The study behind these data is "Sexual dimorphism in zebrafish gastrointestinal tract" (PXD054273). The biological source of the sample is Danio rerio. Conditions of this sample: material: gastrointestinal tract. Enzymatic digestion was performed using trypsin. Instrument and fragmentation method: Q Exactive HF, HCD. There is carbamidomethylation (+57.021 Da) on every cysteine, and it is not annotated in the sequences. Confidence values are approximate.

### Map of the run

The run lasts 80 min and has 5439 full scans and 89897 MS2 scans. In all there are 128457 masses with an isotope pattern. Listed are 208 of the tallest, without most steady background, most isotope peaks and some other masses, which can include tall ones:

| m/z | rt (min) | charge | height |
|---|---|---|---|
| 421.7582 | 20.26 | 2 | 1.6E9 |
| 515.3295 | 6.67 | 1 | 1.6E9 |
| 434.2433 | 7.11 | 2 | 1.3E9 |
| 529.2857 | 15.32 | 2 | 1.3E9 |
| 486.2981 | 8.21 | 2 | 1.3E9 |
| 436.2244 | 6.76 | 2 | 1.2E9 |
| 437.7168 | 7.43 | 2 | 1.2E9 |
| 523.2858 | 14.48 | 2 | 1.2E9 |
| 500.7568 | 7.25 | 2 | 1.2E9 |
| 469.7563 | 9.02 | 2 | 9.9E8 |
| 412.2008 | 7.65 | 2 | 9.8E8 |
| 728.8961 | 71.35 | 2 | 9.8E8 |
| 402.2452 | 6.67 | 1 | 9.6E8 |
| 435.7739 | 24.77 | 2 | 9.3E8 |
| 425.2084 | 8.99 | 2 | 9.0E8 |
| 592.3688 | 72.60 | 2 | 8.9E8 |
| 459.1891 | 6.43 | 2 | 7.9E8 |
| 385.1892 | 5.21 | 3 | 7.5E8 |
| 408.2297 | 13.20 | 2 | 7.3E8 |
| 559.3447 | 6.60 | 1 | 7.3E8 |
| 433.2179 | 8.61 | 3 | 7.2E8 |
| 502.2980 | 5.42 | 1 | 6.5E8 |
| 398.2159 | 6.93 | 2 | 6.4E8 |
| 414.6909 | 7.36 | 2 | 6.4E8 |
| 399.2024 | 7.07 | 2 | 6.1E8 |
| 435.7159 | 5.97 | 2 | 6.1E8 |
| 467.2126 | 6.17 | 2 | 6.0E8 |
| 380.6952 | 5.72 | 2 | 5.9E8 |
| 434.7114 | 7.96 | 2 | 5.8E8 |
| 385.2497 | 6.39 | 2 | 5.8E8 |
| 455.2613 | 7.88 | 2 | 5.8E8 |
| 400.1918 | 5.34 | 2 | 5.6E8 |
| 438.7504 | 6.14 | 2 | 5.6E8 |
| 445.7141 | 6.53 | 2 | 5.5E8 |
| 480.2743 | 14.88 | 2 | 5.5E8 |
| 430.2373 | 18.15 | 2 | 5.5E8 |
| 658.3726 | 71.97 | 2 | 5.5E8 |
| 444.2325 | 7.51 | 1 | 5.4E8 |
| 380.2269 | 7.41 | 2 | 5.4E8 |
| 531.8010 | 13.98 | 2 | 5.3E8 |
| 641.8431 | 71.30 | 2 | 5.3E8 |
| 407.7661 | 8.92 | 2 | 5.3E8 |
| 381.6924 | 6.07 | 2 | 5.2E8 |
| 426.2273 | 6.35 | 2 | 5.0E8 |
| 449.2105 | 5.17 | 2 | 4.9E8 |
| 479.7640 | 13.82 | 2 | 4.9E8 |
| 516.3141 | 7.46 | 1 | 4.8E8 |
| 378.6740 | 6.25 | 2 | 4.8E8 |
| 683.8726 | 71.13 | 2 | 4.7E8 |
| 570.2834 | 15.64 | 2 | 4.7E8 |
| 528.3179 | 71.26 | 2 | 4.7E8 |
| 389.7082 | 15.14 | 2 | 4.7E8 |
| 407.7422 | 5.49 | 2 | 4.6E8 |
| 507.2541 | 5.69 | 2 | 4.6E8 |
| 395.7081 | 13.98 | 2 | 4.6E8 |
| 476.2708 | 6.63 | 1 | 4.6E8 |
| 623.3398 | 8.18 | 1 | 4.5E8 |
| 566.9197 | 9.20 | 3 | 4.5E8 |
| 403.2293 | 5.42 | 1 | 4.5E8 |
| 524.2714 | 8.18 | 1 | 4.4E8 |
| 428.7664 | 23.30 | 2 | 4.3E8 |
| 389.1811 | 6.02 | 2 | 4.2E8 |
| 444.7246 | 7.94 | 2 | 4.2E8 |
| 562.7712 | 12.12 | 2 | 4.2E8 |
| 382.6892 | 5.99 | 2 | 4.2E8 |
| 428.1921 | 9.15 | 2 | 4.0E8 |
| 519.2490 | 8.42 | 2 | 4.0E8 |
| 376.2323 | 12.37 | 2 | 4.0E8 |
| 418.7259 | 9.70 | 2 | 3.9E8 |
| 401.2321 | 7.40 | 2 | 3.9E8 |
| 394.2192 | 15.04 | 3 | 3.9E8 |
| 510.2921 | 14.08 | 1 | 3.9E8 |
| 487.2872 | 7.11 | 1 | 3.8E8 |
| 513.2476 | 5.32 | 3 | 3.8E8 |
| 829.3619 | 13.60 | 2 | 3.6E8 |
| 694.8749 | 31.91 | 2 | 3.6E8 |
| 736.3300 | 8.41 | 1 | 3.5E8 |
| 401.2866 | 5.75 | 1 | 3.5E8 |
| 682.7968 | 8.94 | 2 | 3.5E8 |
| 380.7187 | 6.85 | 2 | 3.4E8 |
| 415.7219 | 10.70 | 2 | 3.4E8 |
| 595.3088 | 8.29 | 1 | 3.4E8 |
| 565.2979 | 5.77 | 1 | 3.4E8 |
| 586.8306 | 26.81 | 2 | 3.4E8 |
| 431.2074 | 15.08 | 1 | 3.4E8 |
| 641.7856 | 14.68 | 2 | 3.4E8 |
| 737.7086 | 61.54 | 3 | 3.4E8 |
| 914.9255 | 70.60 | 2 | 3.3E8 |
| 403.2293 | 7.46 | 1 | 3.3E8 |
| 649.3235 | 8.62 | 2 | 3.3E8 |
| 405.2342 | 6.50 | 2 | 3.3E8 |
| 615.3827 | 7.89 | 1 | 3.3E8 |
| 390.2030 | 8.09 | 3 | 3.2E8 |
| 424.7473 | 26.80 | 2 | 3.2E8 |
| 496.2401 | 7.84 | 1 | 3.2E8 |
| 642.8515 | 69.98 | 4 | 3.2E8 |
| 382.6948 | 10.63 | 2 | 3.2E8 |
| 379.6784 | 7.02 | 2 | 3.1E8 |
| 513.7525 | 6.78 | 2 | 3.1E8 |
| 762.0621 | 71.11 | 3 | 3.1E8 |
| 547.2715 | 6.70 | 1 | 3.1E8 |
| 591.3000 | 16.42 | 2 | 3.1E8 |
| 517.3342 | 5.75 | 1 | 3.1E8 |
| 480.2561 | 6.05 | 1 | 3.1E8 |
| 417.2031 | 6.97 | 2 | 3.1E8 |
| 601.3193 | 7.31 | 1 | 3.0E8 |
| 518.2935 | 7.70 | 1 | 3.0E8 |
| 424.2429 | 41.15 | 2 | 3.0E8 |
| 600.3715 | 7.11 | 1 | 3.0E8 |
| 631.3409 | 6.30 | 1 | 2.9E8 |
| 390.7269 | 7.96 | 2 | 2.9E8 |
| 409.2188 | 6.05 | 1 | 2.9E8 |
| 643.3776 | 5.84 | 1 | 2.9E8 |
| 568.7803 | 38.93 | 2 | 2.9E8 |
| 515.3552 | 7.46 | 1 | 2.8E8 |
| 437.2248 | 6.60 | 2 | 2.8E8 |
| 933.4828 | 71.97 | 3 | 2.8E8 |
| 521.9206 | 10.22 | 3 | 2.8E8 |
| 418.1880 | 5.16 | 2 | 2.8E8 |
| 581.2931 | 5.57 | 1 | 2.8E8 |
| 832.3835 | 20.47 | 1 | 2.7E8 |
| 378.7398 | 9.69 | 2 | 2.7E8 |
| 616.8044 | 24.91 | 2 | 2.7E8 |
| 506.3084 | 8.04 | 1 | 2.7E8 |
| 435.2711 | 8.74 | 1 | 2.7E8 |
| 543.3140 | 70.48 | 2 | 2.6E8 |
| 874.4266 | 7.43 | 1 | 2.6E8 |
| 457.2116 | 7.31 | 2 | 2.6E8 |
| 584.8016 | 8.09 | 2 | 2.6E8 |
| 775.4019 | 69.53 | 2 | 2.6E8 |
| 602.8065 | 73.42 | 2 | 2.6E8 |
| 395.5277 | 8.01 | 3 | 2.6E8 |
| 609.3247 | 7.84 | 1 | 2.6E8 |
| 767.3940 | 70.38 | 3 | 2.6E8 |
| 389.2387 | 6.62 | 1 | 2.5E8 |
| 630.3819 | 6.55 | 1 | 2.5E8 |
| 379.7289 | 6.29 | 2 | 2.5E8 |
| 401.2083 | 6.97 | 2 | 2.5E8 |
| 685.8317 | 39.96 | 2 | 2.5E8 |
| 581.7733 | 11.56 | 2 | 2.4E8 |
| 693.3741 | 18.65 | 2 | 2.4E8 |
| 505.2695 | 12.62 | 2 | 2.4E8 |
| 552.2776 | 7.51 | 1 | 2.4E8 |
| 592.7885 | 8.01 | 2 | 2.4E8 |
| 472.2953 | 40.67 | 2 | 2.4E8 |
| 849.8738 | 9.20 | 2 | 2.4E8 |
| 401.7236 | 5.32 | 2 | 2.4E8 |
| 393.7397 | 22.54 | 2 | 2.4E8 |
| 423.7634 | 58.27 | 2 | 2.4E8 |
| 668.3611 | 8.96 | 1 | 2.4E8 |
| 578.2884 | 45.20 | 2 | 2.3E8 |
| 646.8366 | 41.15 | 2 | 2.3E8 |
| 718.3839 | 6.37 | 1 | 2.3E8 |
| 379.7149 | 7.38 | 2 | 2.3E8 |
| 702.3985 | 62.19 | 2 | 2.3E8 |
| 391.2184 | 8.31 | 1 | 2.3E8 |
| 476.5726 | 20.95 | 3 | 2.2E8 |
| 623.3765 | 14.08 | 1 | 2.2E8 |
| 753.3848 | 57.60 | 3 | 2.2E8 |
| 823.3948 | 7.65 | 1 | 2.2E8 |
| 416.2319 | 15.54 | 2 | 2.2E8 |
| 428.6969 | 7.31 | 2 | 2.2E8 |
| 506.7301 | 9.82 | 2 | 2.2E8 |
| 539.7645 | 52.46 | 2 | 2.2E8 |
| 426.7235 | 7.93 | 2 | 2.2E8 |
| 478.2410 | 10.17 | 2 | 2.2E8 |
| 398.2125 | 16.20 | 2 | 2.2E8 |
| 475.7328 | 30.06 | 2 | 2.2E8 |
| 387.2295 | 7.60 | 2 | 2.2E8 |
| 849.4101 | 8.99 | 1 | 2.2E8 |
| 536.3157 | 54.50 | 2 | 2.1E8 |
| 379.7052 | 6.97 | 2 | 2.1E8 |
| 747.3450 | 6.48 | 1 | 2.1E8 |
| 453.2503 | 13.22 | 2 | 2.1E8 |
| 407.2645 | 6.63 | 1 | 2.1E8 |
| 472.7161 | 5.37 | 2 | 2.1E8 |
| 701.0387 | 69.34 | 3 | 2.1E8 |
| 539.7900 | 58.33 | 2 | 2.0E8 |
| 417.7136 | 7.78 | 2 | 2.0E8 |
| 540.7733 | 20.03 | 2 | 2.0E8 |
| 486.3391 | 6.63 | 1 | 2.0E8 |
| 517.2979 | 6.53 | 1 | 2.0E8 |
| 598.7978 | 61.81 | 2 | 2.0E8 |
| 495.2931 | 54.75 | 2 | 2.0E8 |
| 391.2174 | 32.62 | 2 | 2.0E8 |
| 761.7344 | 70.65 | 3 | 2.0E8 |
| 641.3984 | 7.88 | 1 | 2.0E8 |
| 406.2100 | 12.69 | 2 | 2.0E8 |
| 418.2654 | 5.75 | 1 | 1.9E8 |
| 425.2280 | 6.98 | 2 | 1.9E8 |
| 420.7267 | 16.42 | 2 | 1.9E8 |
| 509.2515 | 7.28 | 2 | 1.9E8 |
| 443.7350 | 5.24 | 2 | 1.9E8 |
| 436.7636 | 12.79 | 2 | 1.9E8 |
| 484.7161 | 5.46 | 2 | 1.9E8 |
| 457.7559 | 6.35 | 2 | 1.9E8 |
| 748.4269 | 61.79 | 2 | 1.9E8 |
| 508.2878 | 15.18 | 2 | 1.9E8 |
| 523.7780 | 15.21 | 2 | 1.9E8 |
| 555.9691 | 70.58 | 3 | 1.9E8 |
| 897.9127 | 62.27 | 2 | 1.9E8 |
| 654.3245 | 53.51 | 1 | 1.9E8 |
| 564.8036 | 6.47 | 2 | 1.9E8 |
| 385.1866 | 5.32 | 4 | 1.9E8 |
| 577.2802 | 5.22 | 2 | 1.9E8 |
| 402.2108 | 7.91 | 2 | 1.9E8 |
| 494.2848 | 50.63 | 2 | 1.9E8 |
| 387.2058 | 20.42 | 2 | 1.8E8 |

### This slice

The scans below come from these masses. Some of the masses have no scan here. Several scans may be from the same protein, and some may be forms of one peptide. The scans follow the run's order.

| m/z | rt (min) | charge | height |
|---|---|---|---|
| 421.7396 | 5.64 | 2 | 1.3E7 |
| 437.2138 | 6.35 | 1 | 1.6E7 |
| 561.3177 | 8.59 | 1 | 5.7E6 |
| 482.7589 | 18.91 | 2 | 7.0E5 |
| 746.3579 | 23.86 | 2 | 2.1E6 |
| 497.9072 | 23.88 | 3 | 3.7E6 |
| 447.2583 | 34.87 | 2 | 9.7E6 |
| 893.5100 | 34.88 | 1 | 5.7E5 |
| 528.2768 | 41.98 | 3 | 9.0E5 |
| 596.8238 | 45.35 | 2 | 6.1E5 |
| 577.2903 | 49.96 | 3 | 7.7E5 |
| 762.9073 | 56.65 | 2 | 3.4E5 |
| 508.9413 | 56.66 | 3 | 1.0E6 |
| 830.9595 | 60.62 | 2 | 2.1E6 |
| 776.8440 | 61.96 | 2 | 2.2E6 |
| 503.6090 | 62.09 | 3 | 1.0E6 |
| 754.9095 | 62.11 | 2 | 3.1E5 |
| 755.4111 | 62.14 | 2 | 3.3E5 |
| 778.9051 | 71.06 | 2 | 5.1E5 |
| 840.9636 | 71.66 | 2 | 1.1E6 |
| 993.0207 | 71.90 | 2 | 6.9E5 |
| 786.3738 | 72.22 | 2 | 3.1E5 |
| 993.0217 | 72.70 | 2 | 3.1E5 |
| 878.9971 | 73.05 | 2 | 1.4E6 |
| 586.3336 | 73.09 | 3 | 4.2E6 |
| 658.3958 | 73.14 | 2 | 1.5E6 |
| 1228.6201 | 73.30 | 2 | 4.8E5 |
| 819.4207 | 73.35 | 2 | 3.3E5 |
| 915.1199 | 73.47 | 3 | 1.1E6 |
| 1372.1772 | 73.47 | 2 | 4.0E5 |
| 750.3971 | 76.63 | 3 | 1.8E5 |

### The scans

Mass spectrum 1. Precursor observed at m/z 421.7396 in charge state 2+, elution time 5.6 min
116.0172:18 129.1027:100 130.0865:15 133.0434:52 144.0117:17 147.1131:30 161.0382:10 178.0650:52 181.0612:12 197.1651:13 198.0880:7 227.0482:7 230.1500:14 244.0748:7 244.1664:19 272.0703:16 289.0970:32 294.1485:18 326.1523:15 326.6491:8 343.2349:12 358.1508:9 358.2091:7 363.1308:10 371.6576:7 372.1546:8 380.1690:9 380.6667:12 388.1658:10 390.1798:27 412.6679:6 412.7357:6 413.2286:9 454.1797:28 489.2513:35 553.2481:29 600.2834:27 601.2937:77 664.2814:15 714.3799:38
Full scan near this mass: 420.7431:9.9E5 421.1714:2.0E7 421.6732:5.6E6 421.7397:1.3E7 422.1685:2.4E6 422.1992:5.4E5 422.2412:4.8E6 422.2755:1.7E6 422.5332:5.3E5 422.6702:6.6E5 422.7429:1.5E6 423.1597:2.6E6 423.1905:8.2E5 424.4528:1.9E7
Marked peaks: 147.1131 -> y1 +K | 244.1664 -> y2 +P | 358.2091 -> y3 +N | 601.2937 -> y6 +GAD | 714.3799 -> y7 +I | 129.1027 -> y1-18 | 130.0865 -> y1-17 | 412.7357 -> p-18^2 | 413.2286 -> p-17^2
Matches: {"KIGADNPK": "99%"}

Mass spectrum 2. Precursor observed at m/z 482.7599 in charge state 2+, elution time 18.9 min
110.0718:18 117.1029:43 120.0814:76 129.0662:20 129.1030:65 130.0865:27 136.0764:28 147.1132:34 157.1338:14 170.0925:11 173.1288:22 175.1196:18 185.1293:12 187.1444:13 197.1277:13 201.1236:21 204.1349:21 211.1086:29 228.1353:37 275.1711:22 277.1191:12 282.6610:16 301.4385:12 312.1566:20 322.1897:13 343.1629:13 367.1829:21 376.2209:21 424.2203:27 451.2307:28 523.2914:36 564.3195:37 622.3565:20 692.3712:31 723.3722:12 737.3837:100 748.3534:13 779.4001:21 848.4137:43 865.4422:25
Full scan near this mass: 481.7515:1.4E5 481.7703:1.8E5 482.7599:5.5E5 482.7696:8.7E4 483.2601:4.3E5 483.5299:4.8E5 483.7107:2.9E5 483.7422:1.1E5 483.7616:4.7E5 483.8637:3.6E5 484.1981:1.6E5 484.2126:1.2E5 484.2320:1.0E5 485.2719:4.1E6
Marked peaks: 147.1132 -> y1 +K | 204.1349 -> y2 +G | 275.1711 -> y3 +A | 376.2209 -> y4 +T | 523.2914 -> y5 +F | 622.3565 -> y6 +V | 737.3837 -> y7 +D | 865.4422 -> y8 +Q | 228.1353 -> b2 +VQ | 343.1629 -> b3 +D | 129.1030 -> y1-18 | 130.0865 -> y1-17 | 848.4137 -> y8-17 | 211.1086 -> b2-17 | 424.2203 -> b4-18 | 129.0662 -> int AG | 120.0814 -> Imm-F
Matches: {"VQDVFTAGK": "99%"}

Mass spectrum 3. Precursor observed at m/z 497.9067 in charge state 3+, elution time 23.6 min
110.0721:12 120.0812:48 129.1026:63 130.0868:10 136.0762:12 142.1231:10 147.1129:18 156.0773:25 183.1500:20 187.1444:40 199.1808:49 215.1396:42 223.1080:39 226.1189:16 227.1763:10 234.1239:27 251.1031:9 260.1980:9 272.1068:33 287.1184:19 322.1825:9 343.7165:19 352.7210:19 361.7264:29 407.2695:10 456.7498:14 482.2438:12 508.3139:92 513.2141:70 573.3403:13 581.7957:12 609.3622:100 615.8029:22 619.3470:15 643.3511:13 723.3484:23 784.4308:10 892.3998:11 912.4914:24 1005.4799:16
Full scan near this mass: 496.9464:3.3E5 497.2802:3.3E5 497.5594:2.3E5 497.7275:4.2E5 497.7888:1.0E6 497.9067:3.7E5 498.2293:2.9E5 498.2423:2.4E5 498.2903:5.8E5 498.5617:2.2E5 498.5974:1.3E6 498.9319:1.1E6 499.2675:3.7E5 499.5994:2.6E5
Marked peaks: 147.1129 -> y1 +K | 892.3998 -> y7 | 1005.4799 -> y8 +L | 615.8029 -> y10^2 +PQ | 129.1026 -> y1-18 | 130.0868 -> y1-17 | 234.1239 -> a2 | 120.0812 -> Imm-F
Matches: {"NFPQLSEDEREK": "90%"}

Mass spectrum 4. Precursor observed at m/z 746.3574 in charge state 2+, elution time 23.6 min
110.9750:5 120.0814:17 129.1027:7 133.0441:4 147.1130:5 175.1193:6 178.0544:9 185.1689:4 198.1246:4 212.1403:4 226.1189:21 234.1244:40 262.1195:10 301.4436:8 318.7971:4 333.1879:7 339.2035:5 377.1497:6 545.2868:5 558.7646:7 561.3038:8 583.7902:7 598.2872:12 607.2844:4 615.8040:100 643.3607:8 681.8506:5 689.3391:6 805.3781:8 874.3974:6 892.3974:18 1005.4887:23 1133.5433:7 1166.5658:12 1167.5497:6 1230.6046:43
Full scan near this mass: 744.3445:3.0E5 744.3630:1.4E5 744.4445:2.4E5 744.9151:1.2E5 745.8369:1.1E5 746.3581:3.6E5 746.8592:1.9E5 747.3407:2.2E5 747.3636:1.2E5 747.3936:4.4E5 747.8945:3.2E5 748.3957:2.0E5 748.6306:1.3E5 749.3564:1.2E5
The same neutral mass as scan 3, in a different charge state and at about the same time. Recurring here: scan 3's y1, y7, y8 and y10^2.
Marked peaks: 147.1130 -> y1 +K | 561.3038 -> y4 +ERE | 805.3781 -> y6 +ED | 892.3974 -> y7 +S | 1005.4887 -> y8 +L | 1133.5433 -> y9 +Q | 1230.6046 -> y10 +P | 615.8040 -> y10^2 | 689.3391 -> y11^2 +F | 262.1195 -> b2 +NF | 129.1027 -> y1-18 | 874.3974 -> y7-18 | 558.7646 -> y9-17^2 | 607.2844 -> y10-17^2 | 234.1244 -> a2 | 198.1246 -> int PQ-28 | 226.1189 -> int PQ | 339.2035 -> int PQL | 120.0814 -> Imm-F
Matches: {"NFPQLSEDEREK": "99%"}

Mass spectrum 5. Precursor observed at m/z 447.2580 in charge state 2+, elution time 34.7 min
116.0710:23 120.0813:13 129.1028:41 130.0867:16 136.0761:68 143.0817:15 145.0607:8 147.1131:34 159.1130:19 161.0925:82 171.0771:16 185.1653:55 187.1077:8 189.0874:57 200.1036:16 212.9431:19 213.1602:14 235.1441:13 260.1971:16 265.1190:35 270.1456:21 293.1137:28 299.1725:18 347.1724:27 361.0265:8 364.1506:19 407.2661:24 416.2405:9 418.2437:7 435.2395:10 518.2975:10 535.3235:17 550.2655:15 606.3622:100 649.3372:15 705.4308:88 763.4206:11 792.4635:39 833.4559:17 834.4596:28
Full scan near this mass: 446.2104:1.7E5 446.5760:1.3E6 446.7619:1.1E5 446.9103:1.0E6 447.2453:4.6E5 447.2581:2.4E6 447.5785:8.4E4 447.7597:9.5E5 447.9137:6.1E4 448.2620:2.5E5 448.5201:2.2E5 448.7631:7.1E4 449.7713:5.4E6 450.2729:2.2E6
Marked peaks: 147.1131 -> y1 +K | 260.1971 -> y2 +I | 407.2661 -> y3 +F | 535.3235 -> y4 +Q | 606.3622 -> y5 +A | 705.4308 -> y6 +V | 792.4635 -> y7 +S | 189.0874 -> b2 +TS | 129.1028 -> y1-18 | 130.0867 -> y1-17 | 518.2975 -> y4-17 | 171.0771 -> b2-18 | 270.1456 -> b3-18 | 161.0925 -> a2 | 159.1130 -> int SV-28 | 187.1077 -> int SV | 200.1036 -> int AQ | 299.1725 -> int VAQ | 347.1724 -> int AQF | 120.0813 -> Imm-F
Matches: {"TSVAQFIK": "99%"}
Probably co-isolated: LVYEALVDCKK, charge 3, m/z 446.58; its peaks: 213.1602 -> b2 | 435.2395 -> y3 | 550.2655 -> y4 | 649.3372 -> y5 | 833.4559 -> y7

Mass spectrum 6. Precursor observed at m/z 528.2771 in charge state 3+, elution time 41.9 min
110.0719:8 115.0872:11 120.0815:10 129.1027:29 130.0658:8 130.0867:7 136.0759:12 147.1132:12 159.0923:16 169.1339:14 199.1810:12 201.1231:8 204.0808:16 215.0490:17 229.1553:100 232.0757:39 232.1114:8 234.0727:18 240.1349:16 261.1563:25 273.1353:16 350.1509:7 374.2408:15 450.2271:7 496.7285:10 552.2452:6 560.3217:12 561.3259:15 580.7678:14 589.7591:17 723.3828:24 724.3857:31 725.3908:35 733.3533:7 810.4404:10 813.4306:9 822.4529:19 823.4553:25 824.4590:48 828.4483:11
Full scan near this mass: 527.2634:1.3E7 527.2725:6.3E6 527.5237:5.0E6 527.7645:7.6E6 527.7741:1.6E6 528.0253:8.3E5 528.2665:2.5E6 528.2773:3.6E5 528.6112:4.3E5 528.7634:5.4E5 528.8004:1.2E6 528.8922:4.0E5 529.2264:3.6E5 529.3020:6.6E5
Marked peaks: 552.2452 -> y9^2 | 580.7678 -> y10^2 +G | 199.1810 -> a2 | 110.0719 -> Imm-H | 120.0815 -> Imm-F
Matches: {"ILPVGAQNFHEAMR": "60%", "FCVGLQKIEDVFK": "5%"}
More than one sequence is compatible with the scan.

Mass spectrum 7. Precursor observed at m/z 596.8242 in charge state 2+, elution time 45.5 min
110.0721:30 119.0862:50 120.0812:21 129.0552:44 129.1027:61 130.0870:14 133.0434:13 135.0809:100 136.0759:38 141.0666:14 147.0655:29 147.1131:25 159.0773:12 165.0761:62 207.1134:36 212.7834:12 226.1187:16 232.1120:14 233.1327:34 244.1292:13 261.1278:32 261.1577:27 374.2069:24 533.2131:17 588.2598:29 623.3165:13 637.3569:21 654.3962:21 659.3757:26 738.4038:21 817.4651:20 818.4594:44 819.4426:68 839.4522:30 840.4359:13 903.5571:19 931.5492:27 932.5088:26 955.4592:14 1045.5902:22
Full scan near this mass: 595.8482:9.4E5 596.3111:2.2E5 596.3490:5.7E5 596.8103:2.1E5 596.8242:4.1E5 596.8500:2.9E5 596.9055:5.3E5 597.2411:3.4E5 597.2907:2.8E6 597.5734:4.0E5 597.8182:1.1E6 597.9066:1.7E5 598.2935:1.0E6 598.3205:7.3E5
Marked peaks: 147.1131 -> y1 +K | 623.3165 -> y6 | 819.4426 -> y8 +PV | 932.5088 -> y9 +L | 1045.5902 -> y10 +I | 261.1278 -> b2 +M[Oxidation]I | 374.2069 -> b3 +L | 129.1027 -> y1-18 | 130.0870 -> y1-17 | 233.1327 -> a2 | 120.0812 -> Imm-F
Matches: {"M[Oxidation]ILPVGASNFK": "98%"}

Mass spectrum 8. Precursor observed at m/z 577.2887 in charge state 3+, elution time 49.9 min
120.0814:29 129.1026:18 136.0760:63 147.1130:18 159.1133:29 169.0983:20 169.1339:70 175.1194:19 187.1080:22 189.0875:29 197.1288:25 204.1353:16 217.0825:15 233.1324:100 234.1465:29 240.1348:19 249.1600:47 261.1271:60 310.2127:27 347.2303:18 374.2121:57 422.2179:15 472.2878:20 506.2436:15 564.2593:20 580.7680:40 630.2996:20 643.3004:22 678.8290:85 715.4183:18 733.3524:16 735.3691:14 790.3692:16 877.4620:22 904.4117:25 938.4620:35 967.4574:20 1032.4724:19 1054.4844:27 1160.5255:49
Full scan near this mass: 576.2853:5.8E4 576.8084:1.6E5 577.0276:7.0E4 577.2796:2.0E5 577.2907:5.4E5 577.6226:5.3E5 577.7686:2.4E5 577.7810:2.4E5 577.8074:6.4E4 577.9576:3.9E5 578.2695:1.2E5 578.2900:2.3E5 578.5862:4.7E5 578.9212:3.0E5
Marked peaks: 175.1194 -> y1 +R | 506.2436 -> y4 +EAM | 643.3004 -> y5 +H | 790.3692 -> y6 +F | 904.4117 -> y7 +N | 1032.4724 -> y8 +Q | 1160.5255 -> y10 +GA | 580.7680 -> y10^2 | 630.2996 -> y11^2 +V | 678.8290 -> y12^2 +P | 735.3691 -> y13^2 +L | 261.1271 -> b2 +M[Oxidation]I | 374.2121 -> b3 +L | 197.1288 -> b2-64 | 310.2127 -> b3-64 | 233.1324 -> a2 | 120.0814 -> Imm-F
Matches: {"M[Oxidation]ILPVGAQNFHEAMR": "99%"}

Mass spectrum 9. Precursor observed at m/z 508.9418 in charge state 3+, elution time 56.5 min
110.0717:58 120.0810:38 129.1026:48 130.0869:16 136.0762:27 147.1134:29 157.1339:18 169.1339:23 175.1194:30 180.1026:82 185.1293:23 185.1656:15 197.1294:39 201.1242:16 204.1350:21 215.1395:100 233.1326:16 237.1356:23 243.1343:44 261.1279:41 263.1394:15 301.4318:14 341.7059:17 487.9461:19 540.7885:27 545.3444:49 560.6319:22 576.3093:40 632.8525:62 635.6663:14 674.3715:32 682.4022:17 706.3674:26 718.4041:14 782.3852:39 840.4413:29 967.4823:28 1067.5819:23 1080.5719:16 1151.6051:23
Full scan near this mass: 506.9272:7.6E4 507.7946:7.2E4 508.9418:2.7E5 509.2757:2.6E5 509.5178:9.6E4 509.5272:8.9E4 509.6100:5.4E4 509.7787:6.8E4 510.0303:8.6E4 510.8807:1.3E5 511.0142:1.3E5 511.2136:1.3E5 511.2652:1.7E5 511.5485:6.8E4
Marked peaks: 147.1134 -> y1 +K | 204.1350 -> y2 +G | 967.4823 -> y8 | 1080.5719 -> y9 +L | 540.7885 -> y9^2 | 1151.6051 -> y10 +A | 576.3093 -> y10^2 | 632.8525 -> y11^2 +I | 706.3674 -> y12^2 +M[Oxidation] | 261.1279 -> b2 +IM[Oxidation] | 129.1026 -> y1-18 | 130.0869 -> y1-17 | 674.3715 -> y12-64^2 | 197.1294 -> b2-64 | 233.1326 -> a2 | 136.0762 -> Imm-Y
Matches: {"IM[Oxidation]IALLDRDYTGK": "99%"}

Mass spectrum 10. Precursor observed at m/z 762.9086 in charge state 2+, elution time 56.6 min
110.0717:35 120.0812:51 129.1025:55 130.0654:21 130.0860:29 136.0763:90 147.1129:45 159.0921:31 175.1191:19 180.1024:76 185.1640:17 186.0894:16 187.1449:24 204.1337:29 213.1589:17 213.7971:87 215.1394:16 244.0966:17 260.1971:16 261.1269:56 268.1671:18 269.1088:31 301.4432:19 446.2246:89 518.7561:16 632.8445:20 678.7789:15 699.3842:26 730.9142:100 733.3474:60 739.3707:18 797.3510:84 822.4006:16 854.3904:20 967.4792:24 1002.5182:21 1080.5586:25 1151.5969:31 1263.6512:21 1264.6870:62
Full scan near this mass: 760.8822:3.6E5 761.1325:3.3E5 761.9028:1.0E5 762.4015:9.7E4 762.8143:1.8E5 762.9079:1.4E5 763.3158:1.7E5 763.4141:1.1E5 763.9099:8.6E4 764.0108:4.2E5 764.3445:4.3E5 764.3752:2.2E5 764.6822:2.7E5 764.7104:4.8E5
The same neutral mass as scan 9, at another charge and at about the same time. Shared peaks include that scan's b2, y1, y2, y8, y9, y10 and y11^2.
Marked peaks: 147.1129 -> y1 +K | 204.1337 -> y2 +G | 739.3707 -> y6 | 854.3904 -> y7 +D | 967.4792 -> y8 +L | 1080.5586 -> y9 +L | 1151.5969 -> y10 +A | 1264.6870 -> y11 +I | 632.8445 -> y11^2 | 261.1269 -> b2 +IM[Oxidation] | 129.1025 -> y1-18 | 130.0860 -> y1-17 | 136.0763 -> Imm-Y
Matches: {"IM[Oxidation]IALLDRDYTGK": "99%"}

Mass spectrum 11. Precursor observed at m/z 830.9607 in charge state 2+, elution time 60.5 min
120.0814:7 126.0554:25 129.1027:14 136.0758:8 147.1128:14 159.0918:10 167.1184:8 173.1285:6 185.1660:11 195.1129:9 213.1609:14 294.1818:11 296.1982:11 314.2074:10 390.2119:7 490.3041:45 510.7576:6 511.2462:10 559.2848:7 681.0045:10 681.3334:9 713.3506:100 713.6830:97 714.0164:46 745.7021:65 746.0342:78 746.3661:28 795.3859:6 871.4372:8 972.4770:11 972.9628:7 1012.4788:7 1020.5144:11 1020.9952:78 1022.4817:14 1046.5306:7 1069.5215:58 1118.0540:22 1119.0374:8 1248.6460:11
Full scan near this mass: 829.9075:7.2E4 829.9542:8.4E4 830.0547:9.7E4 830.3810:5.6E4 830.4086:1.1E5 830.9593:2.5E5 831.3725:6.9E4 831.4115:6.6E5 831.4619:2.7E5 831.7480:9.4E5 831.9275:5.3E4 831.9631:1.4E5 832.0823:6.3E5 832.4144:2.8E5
Marked peaks: 147.1128 -> y1 +K | 294.1818 -> y2 +F | 490.3041 -> y4 +PV | 1248.6460 -> y10 | 213.1609 -> b2 +VL | 314.2074 -> b3 +T | 129.1027 -> y1-18 | 296.1982 -> b3-18 | 185.1660 -> a2 | 120.0814 -> Imm-F
Matches: {"VLTVCQQTQIPVFK": "90%"}

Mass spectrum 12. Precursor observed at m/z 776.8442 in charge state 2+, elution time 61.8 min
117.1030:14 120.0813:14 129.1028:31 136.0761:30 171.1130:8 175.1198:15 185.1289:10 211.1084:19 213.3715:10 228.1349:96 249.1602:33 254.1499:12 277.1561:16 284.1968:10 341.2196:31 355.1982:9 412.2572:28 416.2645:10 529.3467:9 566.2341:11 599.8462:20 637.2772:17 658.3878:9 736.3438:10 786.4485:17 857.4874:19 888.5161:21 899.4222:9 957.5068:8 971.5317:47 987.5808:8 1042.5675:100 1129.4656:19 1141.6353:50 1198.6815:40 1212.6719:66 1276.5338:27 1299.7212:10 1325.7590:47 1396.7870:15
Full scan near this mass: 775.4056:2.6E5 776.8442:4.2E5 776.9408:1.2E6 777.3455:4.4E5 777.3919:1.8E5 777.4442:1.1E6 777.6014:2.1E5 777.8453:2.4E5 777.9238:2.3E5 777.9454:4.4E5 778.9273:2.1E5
Marked peaks: 566.2341 -> y4 | 637.2772 -> y5 +A | 736.3438 -> y6 +V | 899.4222 -> y7 +Y | 1129.4656 -> y9 +DD | 1276.5338 -> y10 +F | 277.1561 -> b2 +IY | 129.1028 -> y1-18 | 249.1602 -> a2 | 120.0813 -> Imm-F | 136.0761 -> Imm-Y
Matches: {"IYFDDYVACCVK": "99%"}

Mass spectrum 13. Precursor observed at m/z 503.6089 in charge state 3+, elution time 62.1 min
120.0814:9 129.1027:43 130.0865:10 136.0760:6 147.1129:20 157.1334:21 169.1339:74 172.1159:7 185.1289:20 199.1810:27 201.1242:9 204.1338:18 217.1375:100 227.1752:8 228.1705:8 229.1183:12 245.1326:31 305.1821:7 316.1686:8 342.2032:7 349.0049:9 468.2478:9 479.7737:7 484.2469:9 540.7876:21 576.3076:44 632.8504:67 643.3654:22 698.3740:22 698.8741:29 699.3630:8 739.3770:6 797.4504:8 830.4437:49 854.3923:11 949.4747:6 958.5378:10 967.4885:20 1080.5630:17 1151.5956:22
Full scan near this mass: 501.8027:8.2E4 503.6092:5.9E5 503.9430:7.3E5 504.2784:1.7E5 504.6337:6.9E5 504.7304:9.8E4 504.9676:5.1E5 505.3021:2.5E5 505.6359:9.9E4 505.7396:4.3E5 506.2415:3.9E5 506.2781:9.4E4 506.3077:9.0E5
Against scan 10, this peptide measures about 16.00 Da lighter. Shared peaks include that scan's y1, y2, y6, y7, y8, y9, y10 and y11^2. Moved by the same mass: scan 10's b2 to 245.1326.
Marked peaks: 147.1129 -> y1 +K | 204.1338 -> y2 +G | 305.1821 -> y3 +T | 468.2478 -> y4 +Y | 739.3770 -> y6 +RD | 854.3923 -> y7 +D | 967.4885 -> y8 +L | 484.2469 -> y8^2 | 1080.5630 -> y9 +L | 540.7876 -> y9^2 | 1151.5956 -> y10 +A | 576.3076 -> y10^2 | 632.8504 -> y11^2 +I | 698.3740 -> y12^2 +M | 245.1326 -> b2 +IM | 129.1027 -> y1-18 | 130.0865 -> y1-17 | 949.4747 -> y8-18 | 217.1375 -> a2 | 157.1334 -> int IA-28 | 185.1289 -> int IA | 199.1810 -> int LL-28 | 201.1242 -> int LD-28 | 227.1752 -> int LL | 229.1183 -> int LD | 316.1686 -> int MIA | 342.2032 -> int LLD | 136.0760 -> Imm-Y | 698.8741 -> y12^2 iso1
Matches: {"IMIALLDRDYTGK": "99%"}

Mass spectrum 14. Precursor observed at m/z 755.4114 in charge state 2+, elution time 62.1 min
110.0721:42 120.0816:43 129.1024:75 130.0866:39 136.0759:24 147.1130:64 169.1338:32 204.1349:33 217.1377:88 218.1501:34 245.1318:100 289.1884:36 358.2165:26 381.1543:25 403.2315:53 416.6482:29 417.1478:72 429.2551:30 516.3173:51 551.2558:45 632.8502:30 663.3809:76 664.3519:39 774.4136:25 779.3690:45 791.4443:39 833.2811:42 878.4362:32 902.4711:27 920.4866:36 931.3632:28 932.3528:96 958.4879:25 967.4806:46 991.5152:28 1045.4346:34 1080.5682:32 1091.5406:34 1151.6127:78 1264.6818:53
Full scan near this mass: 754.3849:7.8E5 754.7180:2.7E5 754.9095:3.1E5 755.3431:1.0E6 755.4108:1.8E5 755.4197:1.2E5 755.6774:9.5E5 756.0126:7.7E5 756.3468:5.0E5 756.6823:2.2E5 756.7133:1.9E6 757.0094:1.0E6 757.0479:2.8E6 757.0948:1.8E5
Marked peaks: 147.1130 -> y1 +K | 204.1349 -> y2 +G | 967.4806 -> y8 | 1080.5682 -> y9 +L | 1151.6127 -> y10 +A | 1264.6818 -> y11 +I | 632.8502 -> y11^2 | 245.1318 -> b2 +IM | 358.2165 -> b3 +I | 429.2551 -> b4 +A | 129.1024 -> y1-18 | 130.0866 -> y1-17 | 217.1377 -> a2 | 136.0759 -> Imm-Y
Matches: {"IMIALLDRDYTGK as its M+1 isotope": "99%"}

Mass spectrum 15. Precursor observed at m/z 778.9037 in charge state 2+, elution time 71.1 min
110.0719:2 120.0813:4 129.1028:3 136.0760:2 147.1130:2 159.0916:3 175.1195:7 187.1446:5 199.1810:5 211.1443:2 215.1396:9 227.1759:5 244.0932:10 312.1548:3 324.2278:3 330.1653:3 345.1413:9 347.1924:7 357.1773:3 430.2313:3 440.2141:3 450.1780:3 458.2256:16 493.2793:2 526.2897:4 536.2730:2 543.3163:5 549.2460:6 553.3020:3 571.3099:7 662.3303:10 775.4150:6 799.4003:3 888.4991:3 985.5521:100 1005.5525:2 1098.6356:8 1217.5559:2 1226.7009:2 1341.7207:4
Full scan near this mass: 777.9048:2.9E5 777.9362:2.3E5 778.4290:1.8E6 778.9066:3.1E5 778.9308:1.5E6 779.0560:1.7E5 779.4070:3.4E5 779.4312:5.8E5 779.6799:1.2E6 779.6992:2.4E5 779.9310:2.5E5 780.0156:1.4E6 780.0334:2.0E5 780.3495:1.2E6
Marked peaks: 147.1130 -> y1 +K | 799.4003 -> y7 | 1217.5559 -> y11 | 227.1759 -> b2 +II | 129.1028 -> y1-18 | 199.1810 -> a2 | 120.0813 -> Imm-F
Matches: {"IIIGM[Oxidation]DVAASEFFK": "90%"}

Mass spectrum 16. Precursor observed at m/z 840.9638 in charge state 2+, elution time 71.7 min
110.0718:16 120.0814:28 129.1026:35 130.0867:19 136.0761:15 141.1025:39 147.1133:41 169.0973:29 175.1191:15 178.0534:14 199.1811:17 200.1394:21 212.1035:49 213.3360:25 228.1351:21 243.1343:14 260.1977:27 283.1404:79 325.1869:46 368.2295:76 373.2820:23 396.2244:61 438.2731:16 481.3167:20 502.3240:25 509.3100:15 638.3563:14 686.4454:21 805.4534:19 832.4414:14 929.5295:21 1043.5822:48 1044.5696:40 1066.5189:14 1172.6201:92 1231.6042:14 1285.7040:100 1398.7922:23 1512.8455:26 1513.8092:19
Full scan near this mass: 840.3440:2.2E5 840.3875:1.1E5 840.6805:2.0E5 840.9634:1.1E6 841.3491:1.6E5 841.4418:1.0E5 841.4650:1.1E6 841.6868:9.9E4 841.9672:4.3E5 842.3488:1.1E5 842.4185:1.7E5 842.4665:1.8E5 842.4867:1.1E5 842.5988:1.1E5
Marked peaks: 147.1133 -> y1 +K | 260.1977 -> y2 +L | 373.2820 -> y3 +L | 502.3240 -> y4 +E | 686.4454 -> y6 +AL | 929.5295 -> y8 +NE | 1043.5822 -> y9 +N | 1172.6201 -> y10 +E | 1285.7040 -> y11 +L | 1398.7922 -> y12 +I | 1512.8455 -> y13 +N | 805.4534 -> y14^2 +P | 169.0973 -> b2 +AP | 283.1404 -> b3 +N | 396.2244 -> b4 +I | 509.3100 -> b5 +L | 638.3563 -> b6 +E | 1066.5189 -> b10 | 129.1026 -> y1-18 | 130.0867 -> y1-17 | 141.1025 -> a2 | 368.2295 -> a4 | 481.3167 -> a5 | 832.4414 -> p-17^2 | 200.1394 -> int NI-28 | 212.1035 -> int PN | 228.1351 -> int NI | 243.1343 -> int LE | 325.1869 -> int PNI | 438.2731 -> int PNIL
Matches: {"APNILENNEALELLK": "99%"}

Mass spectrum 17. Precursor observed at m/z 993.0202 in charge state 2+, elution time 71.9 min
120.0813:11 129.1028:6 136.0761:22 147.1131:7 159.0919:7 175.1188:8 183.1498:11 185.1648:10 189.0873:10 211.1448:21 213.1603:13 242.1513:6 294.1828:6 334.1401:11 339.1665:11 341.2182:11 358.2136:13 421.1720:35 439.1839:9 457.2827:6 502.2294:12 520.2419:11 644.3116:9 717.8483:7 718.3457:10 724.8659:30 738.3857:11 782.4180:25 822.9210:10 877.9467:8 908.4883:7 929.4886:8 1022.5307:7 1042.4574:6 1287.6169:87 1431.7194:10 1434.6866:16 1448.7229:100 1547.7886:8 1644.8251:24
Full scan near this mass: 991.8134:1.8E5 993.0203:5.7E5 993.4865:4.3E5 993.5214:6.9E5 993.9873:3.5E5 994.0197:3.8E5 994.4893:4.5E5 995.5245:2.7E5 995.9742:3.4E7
Marked peaks: 175.1188 -> y1 +R | 782.4180 -> y7 | 929.4886 -> y8 +F | 1287.6169 -> y11 +PTC | 644.3116 -> y11^2 | 1434.6866 -> y12 +F | 717.8483 -> y12^2 | 1547.7886 -> y13 +L | 1644.8251 -> y14 +P | 822.9210 -> y14^2 | 213.1603 -> b2 +VL | 341.2182 -> b3 +Q | 877.9467 -> y15-18^2 | 185.1648 -> a2 | 358.2136 -> int PLF | 120.0813 -> Imm-F | 718.3457 -> y12^2 iso1
Matches: {"VLQPLFPTCFPPENGLR": "99%"}

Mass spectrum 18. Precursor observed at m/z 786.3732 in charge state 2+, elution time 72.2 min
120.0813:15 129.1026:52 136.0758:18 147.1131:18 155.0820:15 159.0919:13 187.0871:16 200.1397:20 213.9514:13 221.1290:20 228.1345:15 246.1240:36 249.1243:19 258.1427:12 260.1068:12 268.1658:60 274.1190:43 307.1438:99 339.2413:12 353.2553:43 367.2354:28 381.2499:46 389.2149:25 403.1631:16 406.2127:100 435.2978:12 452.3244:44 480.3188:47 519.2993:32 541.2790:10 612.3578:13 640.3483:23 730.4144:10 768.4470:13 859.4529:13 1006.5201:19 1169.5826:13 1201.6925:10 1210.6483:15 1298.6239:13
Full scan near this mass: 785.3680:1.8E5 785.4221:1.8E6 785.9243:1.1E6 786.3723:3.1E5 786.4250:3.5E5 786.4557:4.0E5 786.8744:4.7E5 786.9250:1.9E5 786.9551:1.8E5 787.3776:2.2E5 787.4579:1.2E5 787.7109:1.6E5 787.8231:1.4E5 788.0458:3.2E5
Marked peaks: 147.1131 -> y1 +K | 389.2149 -> y3 +NQ | 730.4144 -> y6 +ELV | 859.4529 -> y7 +E | 1006.5201 -> y8 +F | 1169.5826 -> y9 +Y | 1298.6239 -> y10 +E | 274.1190 -> b2 +SW | 403.1631 -> b3 +E | 129.1026 -> y1-18 | 258.1427 -> y2-17 | 246.1240 -> a2 | 120.0813 -> Imm-F | 136.0758 -> Imm-Y | 159.0919 -> Imm-W
Matches: {"SWEYFEELVNQK": "99%"}

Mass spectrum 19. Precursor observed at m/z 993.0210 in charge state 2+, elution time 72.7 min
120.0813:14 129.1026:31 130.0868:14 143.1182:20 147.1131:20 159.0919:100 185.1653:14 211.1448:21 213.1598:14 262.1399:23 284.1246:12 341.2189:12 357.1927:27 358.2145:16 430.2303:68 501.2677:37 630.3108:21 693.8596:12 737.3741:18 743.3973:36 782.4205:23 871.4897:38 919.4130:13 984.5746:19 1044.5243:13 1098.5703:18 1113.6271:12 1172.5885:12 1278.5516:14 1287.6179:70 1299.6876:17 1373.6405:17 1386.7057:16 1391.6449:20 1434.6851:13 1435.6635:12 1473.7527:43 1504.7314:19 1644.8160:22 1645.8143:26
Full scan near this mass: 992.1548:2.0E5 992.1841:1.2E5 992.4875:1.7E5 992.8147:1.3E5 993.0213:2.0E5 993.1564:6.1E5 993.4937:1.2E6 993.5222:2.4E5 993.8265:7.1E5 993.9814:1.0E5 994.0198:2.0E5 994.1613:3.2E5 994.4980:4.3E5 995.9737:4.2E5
Same precursor as scan 17. Recurring here: scan 17's b2, b3, y7, y11, y12 and y14.
Marked peaks: 782.4205 -> y7 | 1287.6179 -> y11 | 1434.6851 -> y12 +F | 1644.8160 -> y14 +PL | 213.1598 -> b2 +VL | 341.2189 -> b3 +Q | 185.1653 -> a2 | 120.0813 -> Imm-F | 1645.8143 -> y14 iso1
Matches: {"VLQPLFPTCFPPENGLR": "85%"}

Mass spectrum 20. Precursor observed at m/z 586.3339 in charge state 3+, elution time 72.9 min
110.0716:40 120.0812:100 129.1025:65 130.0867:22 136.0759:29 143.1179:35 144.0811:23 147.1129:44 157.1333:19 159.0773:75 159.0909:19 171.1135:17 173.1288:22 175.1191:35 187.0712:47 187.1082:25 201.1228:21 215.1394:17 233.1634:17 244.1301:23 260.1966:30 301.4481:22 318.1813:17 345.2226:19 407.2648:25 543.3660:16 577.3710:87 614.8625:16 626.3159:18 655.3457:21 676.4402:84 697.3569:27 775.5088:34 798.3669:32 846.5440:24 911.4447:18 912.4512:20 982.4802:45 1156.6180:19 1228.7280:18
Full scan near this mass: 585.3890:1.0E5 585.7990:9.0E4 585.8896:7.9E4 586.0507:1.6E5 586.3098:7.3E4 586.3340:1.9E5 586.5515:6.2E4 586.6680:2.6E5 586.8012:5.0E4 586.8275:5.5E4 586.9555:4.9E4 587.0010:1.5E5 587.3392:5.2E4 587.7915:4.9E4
Marked peaks: 147.1129 -> y1 +K | 260.1966 -> y2 +L | 407.2648 -> y3 +F | 577.3710 -> y5 +GI | 676.4402 -> y6 +V | 775.5088 -> y7 +V | 846.5440 -> y8 +A | 1228.7280 -> y12 | 614.8625 -> y12^2 | 187.0712 -> b2 +DA | 626.3159 -> b6 | 798.3669 -> b8 +DG | 911.4447 -> b9 +L | 982.4802 -> b10 +A | 129.1025 -> y1-18 | 130.0867 -> y1-17 | 159.0773 -> a2 | 143.1179 -> int AV-28 | 171.1135 -> int AV | 244.1301 -> int DK | 318.1813 -> int GIF | 120.0812 -> Imm-F | 912.4512 -> b9 iso1
Matches: {"DAVDKPDGLAVVGIFLK": "99%"}

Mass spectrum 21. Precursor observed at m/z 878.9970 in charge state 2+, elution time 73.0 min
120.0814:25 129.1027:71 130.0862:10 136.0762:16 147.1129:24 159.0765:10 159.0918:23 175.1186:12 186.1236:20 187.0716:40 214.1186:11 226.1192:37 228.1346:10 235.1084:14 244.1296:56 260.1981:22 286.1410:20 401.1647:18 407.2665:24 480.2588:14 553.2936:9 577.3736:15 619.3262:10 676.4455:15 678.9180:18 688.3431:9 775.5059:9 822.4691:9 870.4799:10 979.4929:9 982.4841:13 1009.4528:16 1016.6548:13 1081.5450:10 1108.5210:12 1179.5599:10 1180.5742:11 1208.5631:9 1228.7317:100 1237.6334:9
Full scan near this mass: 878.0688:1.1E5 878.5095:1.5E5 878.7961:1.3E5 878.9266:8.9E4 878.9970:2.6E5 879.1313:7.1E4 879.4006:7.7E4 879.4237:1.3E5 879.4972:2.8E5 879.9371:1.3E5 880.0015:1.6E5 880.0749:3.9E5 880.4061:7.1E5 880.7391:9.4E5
The same neutral mass as scan 20, at another charge and at about the same time. The peaks in common include scan 20's b10, y1, y2, y3, y5, y6, y7 and y12.
Marked peaks: 147.1129 -> y1 +K | 260.1981 -> y2 +L | 407.2665 -> y3 +F | 577.3736 -> y5 +GI | 676.4455 -> y6 +V | 775.5059 -> y7 +V | 1016.6548 -> y10 +GLA | 1228.7317 -> y12 +PD | 678.9180 -> y13^2 +K | 187.0716 -> b2 +DA | 286.1410 -> b3 +V | 401.1647 -> b4 +D | 982.4841 -> b10 | 1081.5450 -> b11 +V | 1237.6334 -> b13 +VG | 619.3262 -> b13^2 | 129.1027 -> y1-18 | 130.0862 -> y1-17 | 159.0765 -> a2 | 870.4799 -> p-17^2 | 244.1296 -> int DK | 120.0814 -> Imm-F
Matches: {"DAVDKPDGLAVVGIFLK": "99%"}

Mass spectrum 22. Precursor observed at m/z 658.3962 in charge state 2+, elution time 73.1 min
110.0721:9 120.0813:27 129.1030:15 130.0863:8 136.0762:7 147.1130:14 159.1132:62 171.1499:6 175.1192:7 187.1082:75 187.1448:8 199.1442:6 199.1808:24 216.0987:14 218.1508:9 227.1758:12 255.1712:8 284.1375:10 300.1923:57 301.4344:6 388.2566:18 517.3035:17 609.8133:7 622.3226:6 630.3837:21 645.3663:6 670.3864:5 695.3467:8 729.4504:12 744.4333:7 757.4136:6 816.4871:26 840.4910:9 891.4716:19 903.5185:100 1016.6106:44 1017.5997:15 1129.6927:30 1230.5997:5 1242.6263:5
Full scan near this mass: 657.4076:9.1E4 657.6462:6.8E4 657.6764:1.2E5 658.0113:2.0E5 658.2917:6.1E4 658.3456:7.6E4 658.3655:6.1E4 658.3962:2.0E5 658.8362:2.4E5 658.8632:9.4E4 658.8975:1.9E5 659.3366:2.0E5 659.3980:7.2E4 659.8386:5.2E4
Marked peaks: 147.1130 -> y1 +K | 218.1508 -> y2 +A | 388.2566 -> y4 +GL | 517.3035 -> y5 +E | 630.3837 -> y6 +L | 729.4504 -> y7 +V | 816.4871 -> y8 +S | 903.5185 -> y9 +S | 1016.6106 -> y10 +L | 1129.6927 -> y11 +L | 187.1082 -> b2 +SV | 300.1923 -> b3 +L | 129.1030 -> y1-18 | 130.0863 -> y1-17 | 159.1132 -> a2 | 199.1808 -> int LL-28 | 227.1758 -> int LL
Matches: {"SVLLSSVLEGLAK": "99%"}

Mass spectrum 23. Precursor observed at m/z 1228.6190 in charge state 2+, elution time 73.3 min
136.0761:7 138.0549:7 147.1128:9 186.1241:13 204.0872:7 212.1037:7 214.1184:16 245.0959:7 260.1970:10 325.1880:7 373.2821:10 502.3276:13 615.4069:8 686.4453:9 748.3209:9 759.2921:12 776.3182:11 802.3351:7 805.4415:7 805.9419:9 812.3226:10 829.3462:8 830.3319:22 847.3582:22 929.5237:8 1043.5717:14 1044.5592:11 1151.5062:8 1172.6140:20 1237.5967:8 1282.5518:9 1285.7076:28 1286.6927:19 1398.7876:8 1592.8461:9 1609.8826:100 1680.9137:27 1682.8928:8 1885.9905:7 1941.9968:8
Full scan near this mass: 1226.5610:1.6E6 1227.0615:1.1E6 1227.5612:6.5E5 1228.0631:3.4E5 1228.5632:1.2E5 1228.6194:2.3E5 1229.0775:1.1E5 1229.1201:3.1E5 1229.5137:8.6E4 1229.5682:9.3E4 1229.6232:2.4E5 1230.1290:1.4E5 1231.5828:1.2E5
Compared with scan 16, this peptide measures about 775.31 Da heavier. Recurring here: scan 16's y4, y6, y8, y9, y10, y11, y12 and y14^2.
Marked peaks: 147.1128 -> y1 +K | 260.1970 -> y2 +L | 373.2821 -> y3 +L | 502.3276 -> y4 +E | 615.4069 -> y5 +L | 686.4453 -> y6 +A | 929.5237 -> y8 +NE | 1043.5717 -> y9 +N | 1172.6140 -> y10 +E | 1285.7076 -> y11 +L | 1398.7876 -> y12 +I | 1609.8826 -> y14 +PN | 805.4415 -> y14^2 | 1680.9137 -> y15 +A | 214.1184 -> b2 +NV | 776.3182 -> b8 | 847.3582 -> b9 +A | 1592.8461 -> y14-17 | 759.2921 -> b8-17 | 829.3462 -> b9-18 | 830.3319 -> b9-17 | 186.1241 -> a2 | 748.3209 -> a8 | 212.1037 -> int PN | 325.1880 -> int PNI | 805.9419 -> y14^2 iso1
Matches: {"NVGDEGGFAPNILENNEALELLK": "99%"}

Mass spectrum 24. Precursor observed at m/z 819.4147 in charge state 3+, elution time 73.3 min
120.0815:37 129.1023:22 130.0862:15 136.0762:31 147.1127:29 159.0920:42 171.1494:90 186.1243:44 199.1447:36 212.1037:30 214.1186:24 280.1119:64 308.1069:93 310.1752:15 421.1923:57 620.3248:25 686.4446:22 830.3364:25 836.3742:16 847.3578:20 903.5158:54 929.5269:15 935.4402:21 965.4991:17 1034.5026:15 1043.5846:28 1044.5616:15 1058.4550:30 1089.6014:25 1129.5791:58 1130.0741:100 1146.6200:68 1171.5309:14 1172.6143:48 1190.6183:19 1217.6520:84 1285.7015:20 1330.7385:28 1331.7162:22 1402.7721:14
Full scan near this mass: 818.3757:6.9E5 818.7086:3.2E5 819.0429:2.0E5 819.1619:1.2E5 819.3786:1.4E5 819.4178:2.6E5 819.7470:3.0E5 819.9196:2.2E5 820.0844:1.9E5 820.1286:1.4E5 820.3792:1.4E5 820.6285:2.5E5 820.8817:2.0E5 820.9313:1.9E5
The same neutral mass as scan 23, in a different charge state and at about the same time. Shared peaks include that scan's b2, b9, y1, y6, y8, y10 and y11.
Marked peaks: 147.1127 -> y1 +K | 686.4446 -> y6 | 929.5269 -> y8 +NE | 1172.6143 -> y10 +EN | 1285.7015 -> y11 +L | 214.1186 -> b2 +NV | 847.3578 -> b9 | 1058.4550 -> b11 +PN | 1171.5309 -> b12 +I | 129.1023 -> y1-18 | 130.0862 -> y1-17 | 830.3364 -> b9-17 | 186.1243 -> a2 | 120.0815 -> Imm-F
Matches: {"NVGDEGGFAPNILENNEALELLK": "90%"}

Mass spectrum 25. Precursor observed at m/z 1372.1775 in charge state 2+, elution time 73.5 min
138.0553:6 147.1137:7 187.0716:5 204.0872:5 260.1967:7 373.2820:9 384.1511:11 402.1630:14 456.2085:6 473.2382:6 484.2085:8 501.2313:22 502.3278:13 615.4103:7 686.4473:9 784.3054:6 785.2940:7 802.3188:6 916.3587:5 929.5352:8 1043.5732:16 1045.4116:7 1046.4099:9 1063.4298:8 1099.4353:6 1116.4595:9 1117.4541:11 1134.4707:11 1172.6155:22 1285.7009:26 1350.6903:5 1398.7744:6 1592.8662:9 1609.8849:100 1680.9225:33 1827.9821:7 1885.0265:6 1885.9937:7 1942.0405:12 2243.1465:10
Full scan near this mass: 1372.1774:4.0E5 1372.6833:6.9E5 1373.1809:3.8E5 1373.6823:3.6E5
Relative to scan 23, the neutral mass is about 287.12 Da heavier. Recurring here: scan 23's y6, y8, y9, y10, y11, y12, y14 and y15. Moved by the same mass: that scan's b2 to 501.2313 (b5 here), b8 to 1063.4298 (b11 here), b9 to 1134.4707 (b12 here).
Marked peaks: 147.1137 -> y1 +K | 260.1967 -> y2 +L | 373.2820 -> y3 +L | 502.3278 -> y4 +E | 615.4103 -> y5 +L | 686.4473 -> y6 +A | 929.5352 -> y8 +NE | 1043.5732 -> y9 +N | 1172.6155 -> y10 +E | 1285.7009 -> y11 +L | 1398.7744 -> y12 +I | 1609.8849 -> y14 +PN | 1680.9225 -> y15 +A | 1827.9821 -> y16 +F | 1885.0265 -> y17 +G | 1942.0405 -> y18 +G | 2243.1465 -> y21 +GDE | 187.0716 -> b2 +DA | 402.1630 -> b4 +TN | 501.2313 -> b5 +V | 802.3188 -> b8 +GDE | 916.3587 -> b10 +GG | 1063.4298 -> b11 +F | 1134.4707 -> b12 +A | 1592.8662 -> y14-17 | 384.1511 -> b4-18 | 484.2085 -> b5-17 | 784.3054 -> b8-18 | 785.2940 -> b8-17 | 1045.4116 -> b11-18 | 1046.4099 -> b11-17 | 1116.4595 -> b12-18 | 1117.4541 -> b12-17 | 473.2382 -> a5
Matches: {"DATNVGDEGGFAPNILENNEALELLK": "99%"}

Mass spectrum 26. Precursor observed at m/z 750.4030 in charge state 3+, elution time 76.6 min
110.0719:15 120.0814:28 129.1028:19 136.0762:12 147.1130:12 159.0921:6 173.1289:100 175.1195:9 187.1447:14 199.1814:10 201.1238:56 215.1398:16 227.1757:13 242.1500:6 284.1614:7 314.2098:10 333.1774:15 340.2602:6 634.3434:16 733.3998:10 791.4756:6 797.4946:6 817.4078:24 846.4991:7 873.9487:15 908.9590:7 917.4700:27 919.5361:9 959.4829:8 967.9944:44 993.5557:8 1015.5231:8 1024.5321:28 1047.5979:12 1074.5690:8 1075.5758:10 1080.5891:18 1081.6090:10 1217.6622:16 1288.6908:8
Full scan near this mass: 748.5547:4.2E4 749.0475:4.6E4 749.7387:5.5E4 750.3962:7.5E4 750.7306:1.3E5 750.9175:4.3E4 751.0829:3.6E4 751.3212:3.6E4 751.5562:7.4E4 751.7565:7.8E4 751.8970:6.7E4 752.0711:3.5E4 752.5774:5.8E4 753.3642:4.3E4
Marked peaks: 147.1130 -> y1 +K | 333.1774 -> y3 +GE | 634.3434 -> y6 +STI | 733.3998 -> y7 +V | 846.4991 -> y8 +L | 993.5557 -> y9 +F | 1080.5891 -> y10 +S | 1217.6622 -> y11 +H | 1288.6908 -> y12 +A | 817.4078 -> y15^2 +SEE | 873.9487 -> y16^2 +L | 917.4700 -> y17^2 +S | 967.9944 -> y18^2 +T | 1024.5321 -> y19^2 +I | 201.1238 -> b2 +SI | 314.2098 -> b3 +I | 129.1028 -> y1-18 | 908.9590 -> y17-17^2 | 959.4829 -> y18-17^2 | 1015.5231 -> y19-18^2 | 173.1289 -> a2 | 187.1447 -> int IT-28 | 199.1814 -> int II-28 | 215.1398 -> int IT | 227.1757 -> int II | 110.0719 -> Imm-H | 120.0814 -> Imm-F
Matches: {"SIITSLSEEAHSFLVSTIGEK as its M+1 isotope": "90%"}

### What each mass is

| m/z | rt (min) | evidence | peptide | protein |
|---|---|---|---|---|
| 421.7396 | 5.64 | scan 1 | KIGADNPK | ca2 |
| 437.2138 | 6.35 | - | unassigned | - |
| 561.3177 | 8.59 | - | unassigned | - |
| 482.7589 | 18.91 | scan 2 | VQDVFTAGK | slc7a8a |
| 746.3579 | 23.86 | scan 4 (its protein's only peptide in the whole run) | NFPQLSEDEREK | tmem41b (rests on one peptide) |
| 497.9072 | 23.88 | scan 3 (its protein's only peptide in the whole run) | NFPQLSEDEREK | tmem41b (rests on one peptide) |
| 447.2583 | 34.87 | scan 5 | TSVAQFIK | si:ch211-201h21.5 |
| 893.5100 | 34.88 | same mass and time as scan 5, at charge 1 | TSVAQFIK | si:ch211-201h21.5 |
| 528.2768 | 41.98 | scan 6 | ILPVGAQNFHEAMR (uncertain) | eno3, if the peptide is right |
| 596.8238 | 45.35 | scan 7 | M[Oxidation]ILPVGASNFK | a variant or close relative of eno3 |
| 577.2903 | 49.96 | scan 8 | M[Oxidation]ILPVGAQNFHEAMR | eno3 |
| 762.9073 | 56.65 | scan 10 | IM[Oxidation]IALLDRDYTGK | gca |
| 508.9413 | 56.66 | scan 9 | IM[Oxidation]IALLDRDYTGK | gca |
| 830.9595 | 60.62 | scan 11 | VLTVCQQTQIPVFK | si:ch211-201h21.5 |
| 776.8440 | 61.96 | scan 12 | IYFDDYVACCVK | gca |
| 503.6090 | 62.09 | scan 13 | IMIALLDRDYTGK | gca |
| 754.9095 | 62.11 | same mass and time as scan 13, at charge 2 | IMIALLDRDYTGK | gca |
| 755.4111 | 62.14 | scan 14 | IMIALLDRDYTGK as its M+1 isotope | gca |
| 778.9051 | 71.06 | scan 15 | IIIGM[Oxidation]DVAASEFFK | eno3 |
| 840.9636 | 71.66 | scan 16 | APNILENNEALELLK | eno3 |
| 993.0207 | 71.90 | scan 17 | VLQPLFPTCFPPENGLR | slc7a8a |
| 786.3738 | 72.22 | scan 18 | SWEYFEELVNQK | si:ch211-201h21.5 |
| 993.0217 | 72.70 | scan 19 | VLQPLFPTCFPPENGLR | slc7a8a |
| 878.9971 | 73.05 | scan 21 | DAVDKPDGLAVVGIFLK | a variant or close relative of ca2 |
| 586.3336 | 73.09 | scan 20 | DAVDKPDGLAVVGIFLK | a variant or close relative of ca2 |
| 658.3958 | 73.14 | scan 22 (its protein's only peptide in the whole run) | SVLLSSVLEGLAK | noc3l (rests on one peptide) |
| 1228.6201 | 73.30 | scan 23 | NVGDEGGFAPNILENNEALELLK | eno3 |
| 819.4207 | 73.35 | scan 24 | NVGDEGGFAPNILENNEALELLK | eno3 |
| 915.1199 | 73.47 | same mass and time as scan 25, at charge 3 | DATNVGDEGGFAPNILENNEALELLK | eno3 |
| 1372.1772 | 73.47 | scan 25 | DATNVGDEGGFAPNILENNEALELLK | eno3 |
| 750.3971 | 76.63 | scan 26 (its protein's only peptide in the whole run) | SIITSLSEEAHSFLVSTIGEK as its M+1 isotope | si:dkey-9i23.15 (rests on one peptide) |

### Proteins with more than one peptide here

- Scans 1, 20 and 21: 2 peptides of Carbonic anhydrase (ca2, A0A8M1PBD2) or of its close relatives.
- Scans 2, 17 and 19: 2 peptides of Large neutral amino acids transporter small subunit 2 (slc7a8a, E7EXU6). These scans cover residues 145-161 and 185-193 of its 531 residues.
- Scans 5, 11 and 18: 3 peptides of Uncharacterized protein isoform X1 (si:ch211-201h21.5, A0AC58JRL6). These scans cover residues 53-66 and 203-222 of its 323 residues.
- Scans 7, 8, 15, 16, 23, 24 and 25: 6 peptides of Beta-enolase isoform X1 (eno3, A0AC58IJ50) or of its close relatives. Scan 6 may belong here too.
- Scans 9, 10, 12, 13 and 14: 2 peptides of Uncharacterized protein LOC449543 (gca, Q63ZW0). These scans cover residues 84-96 and 161-172 of its 205 residues.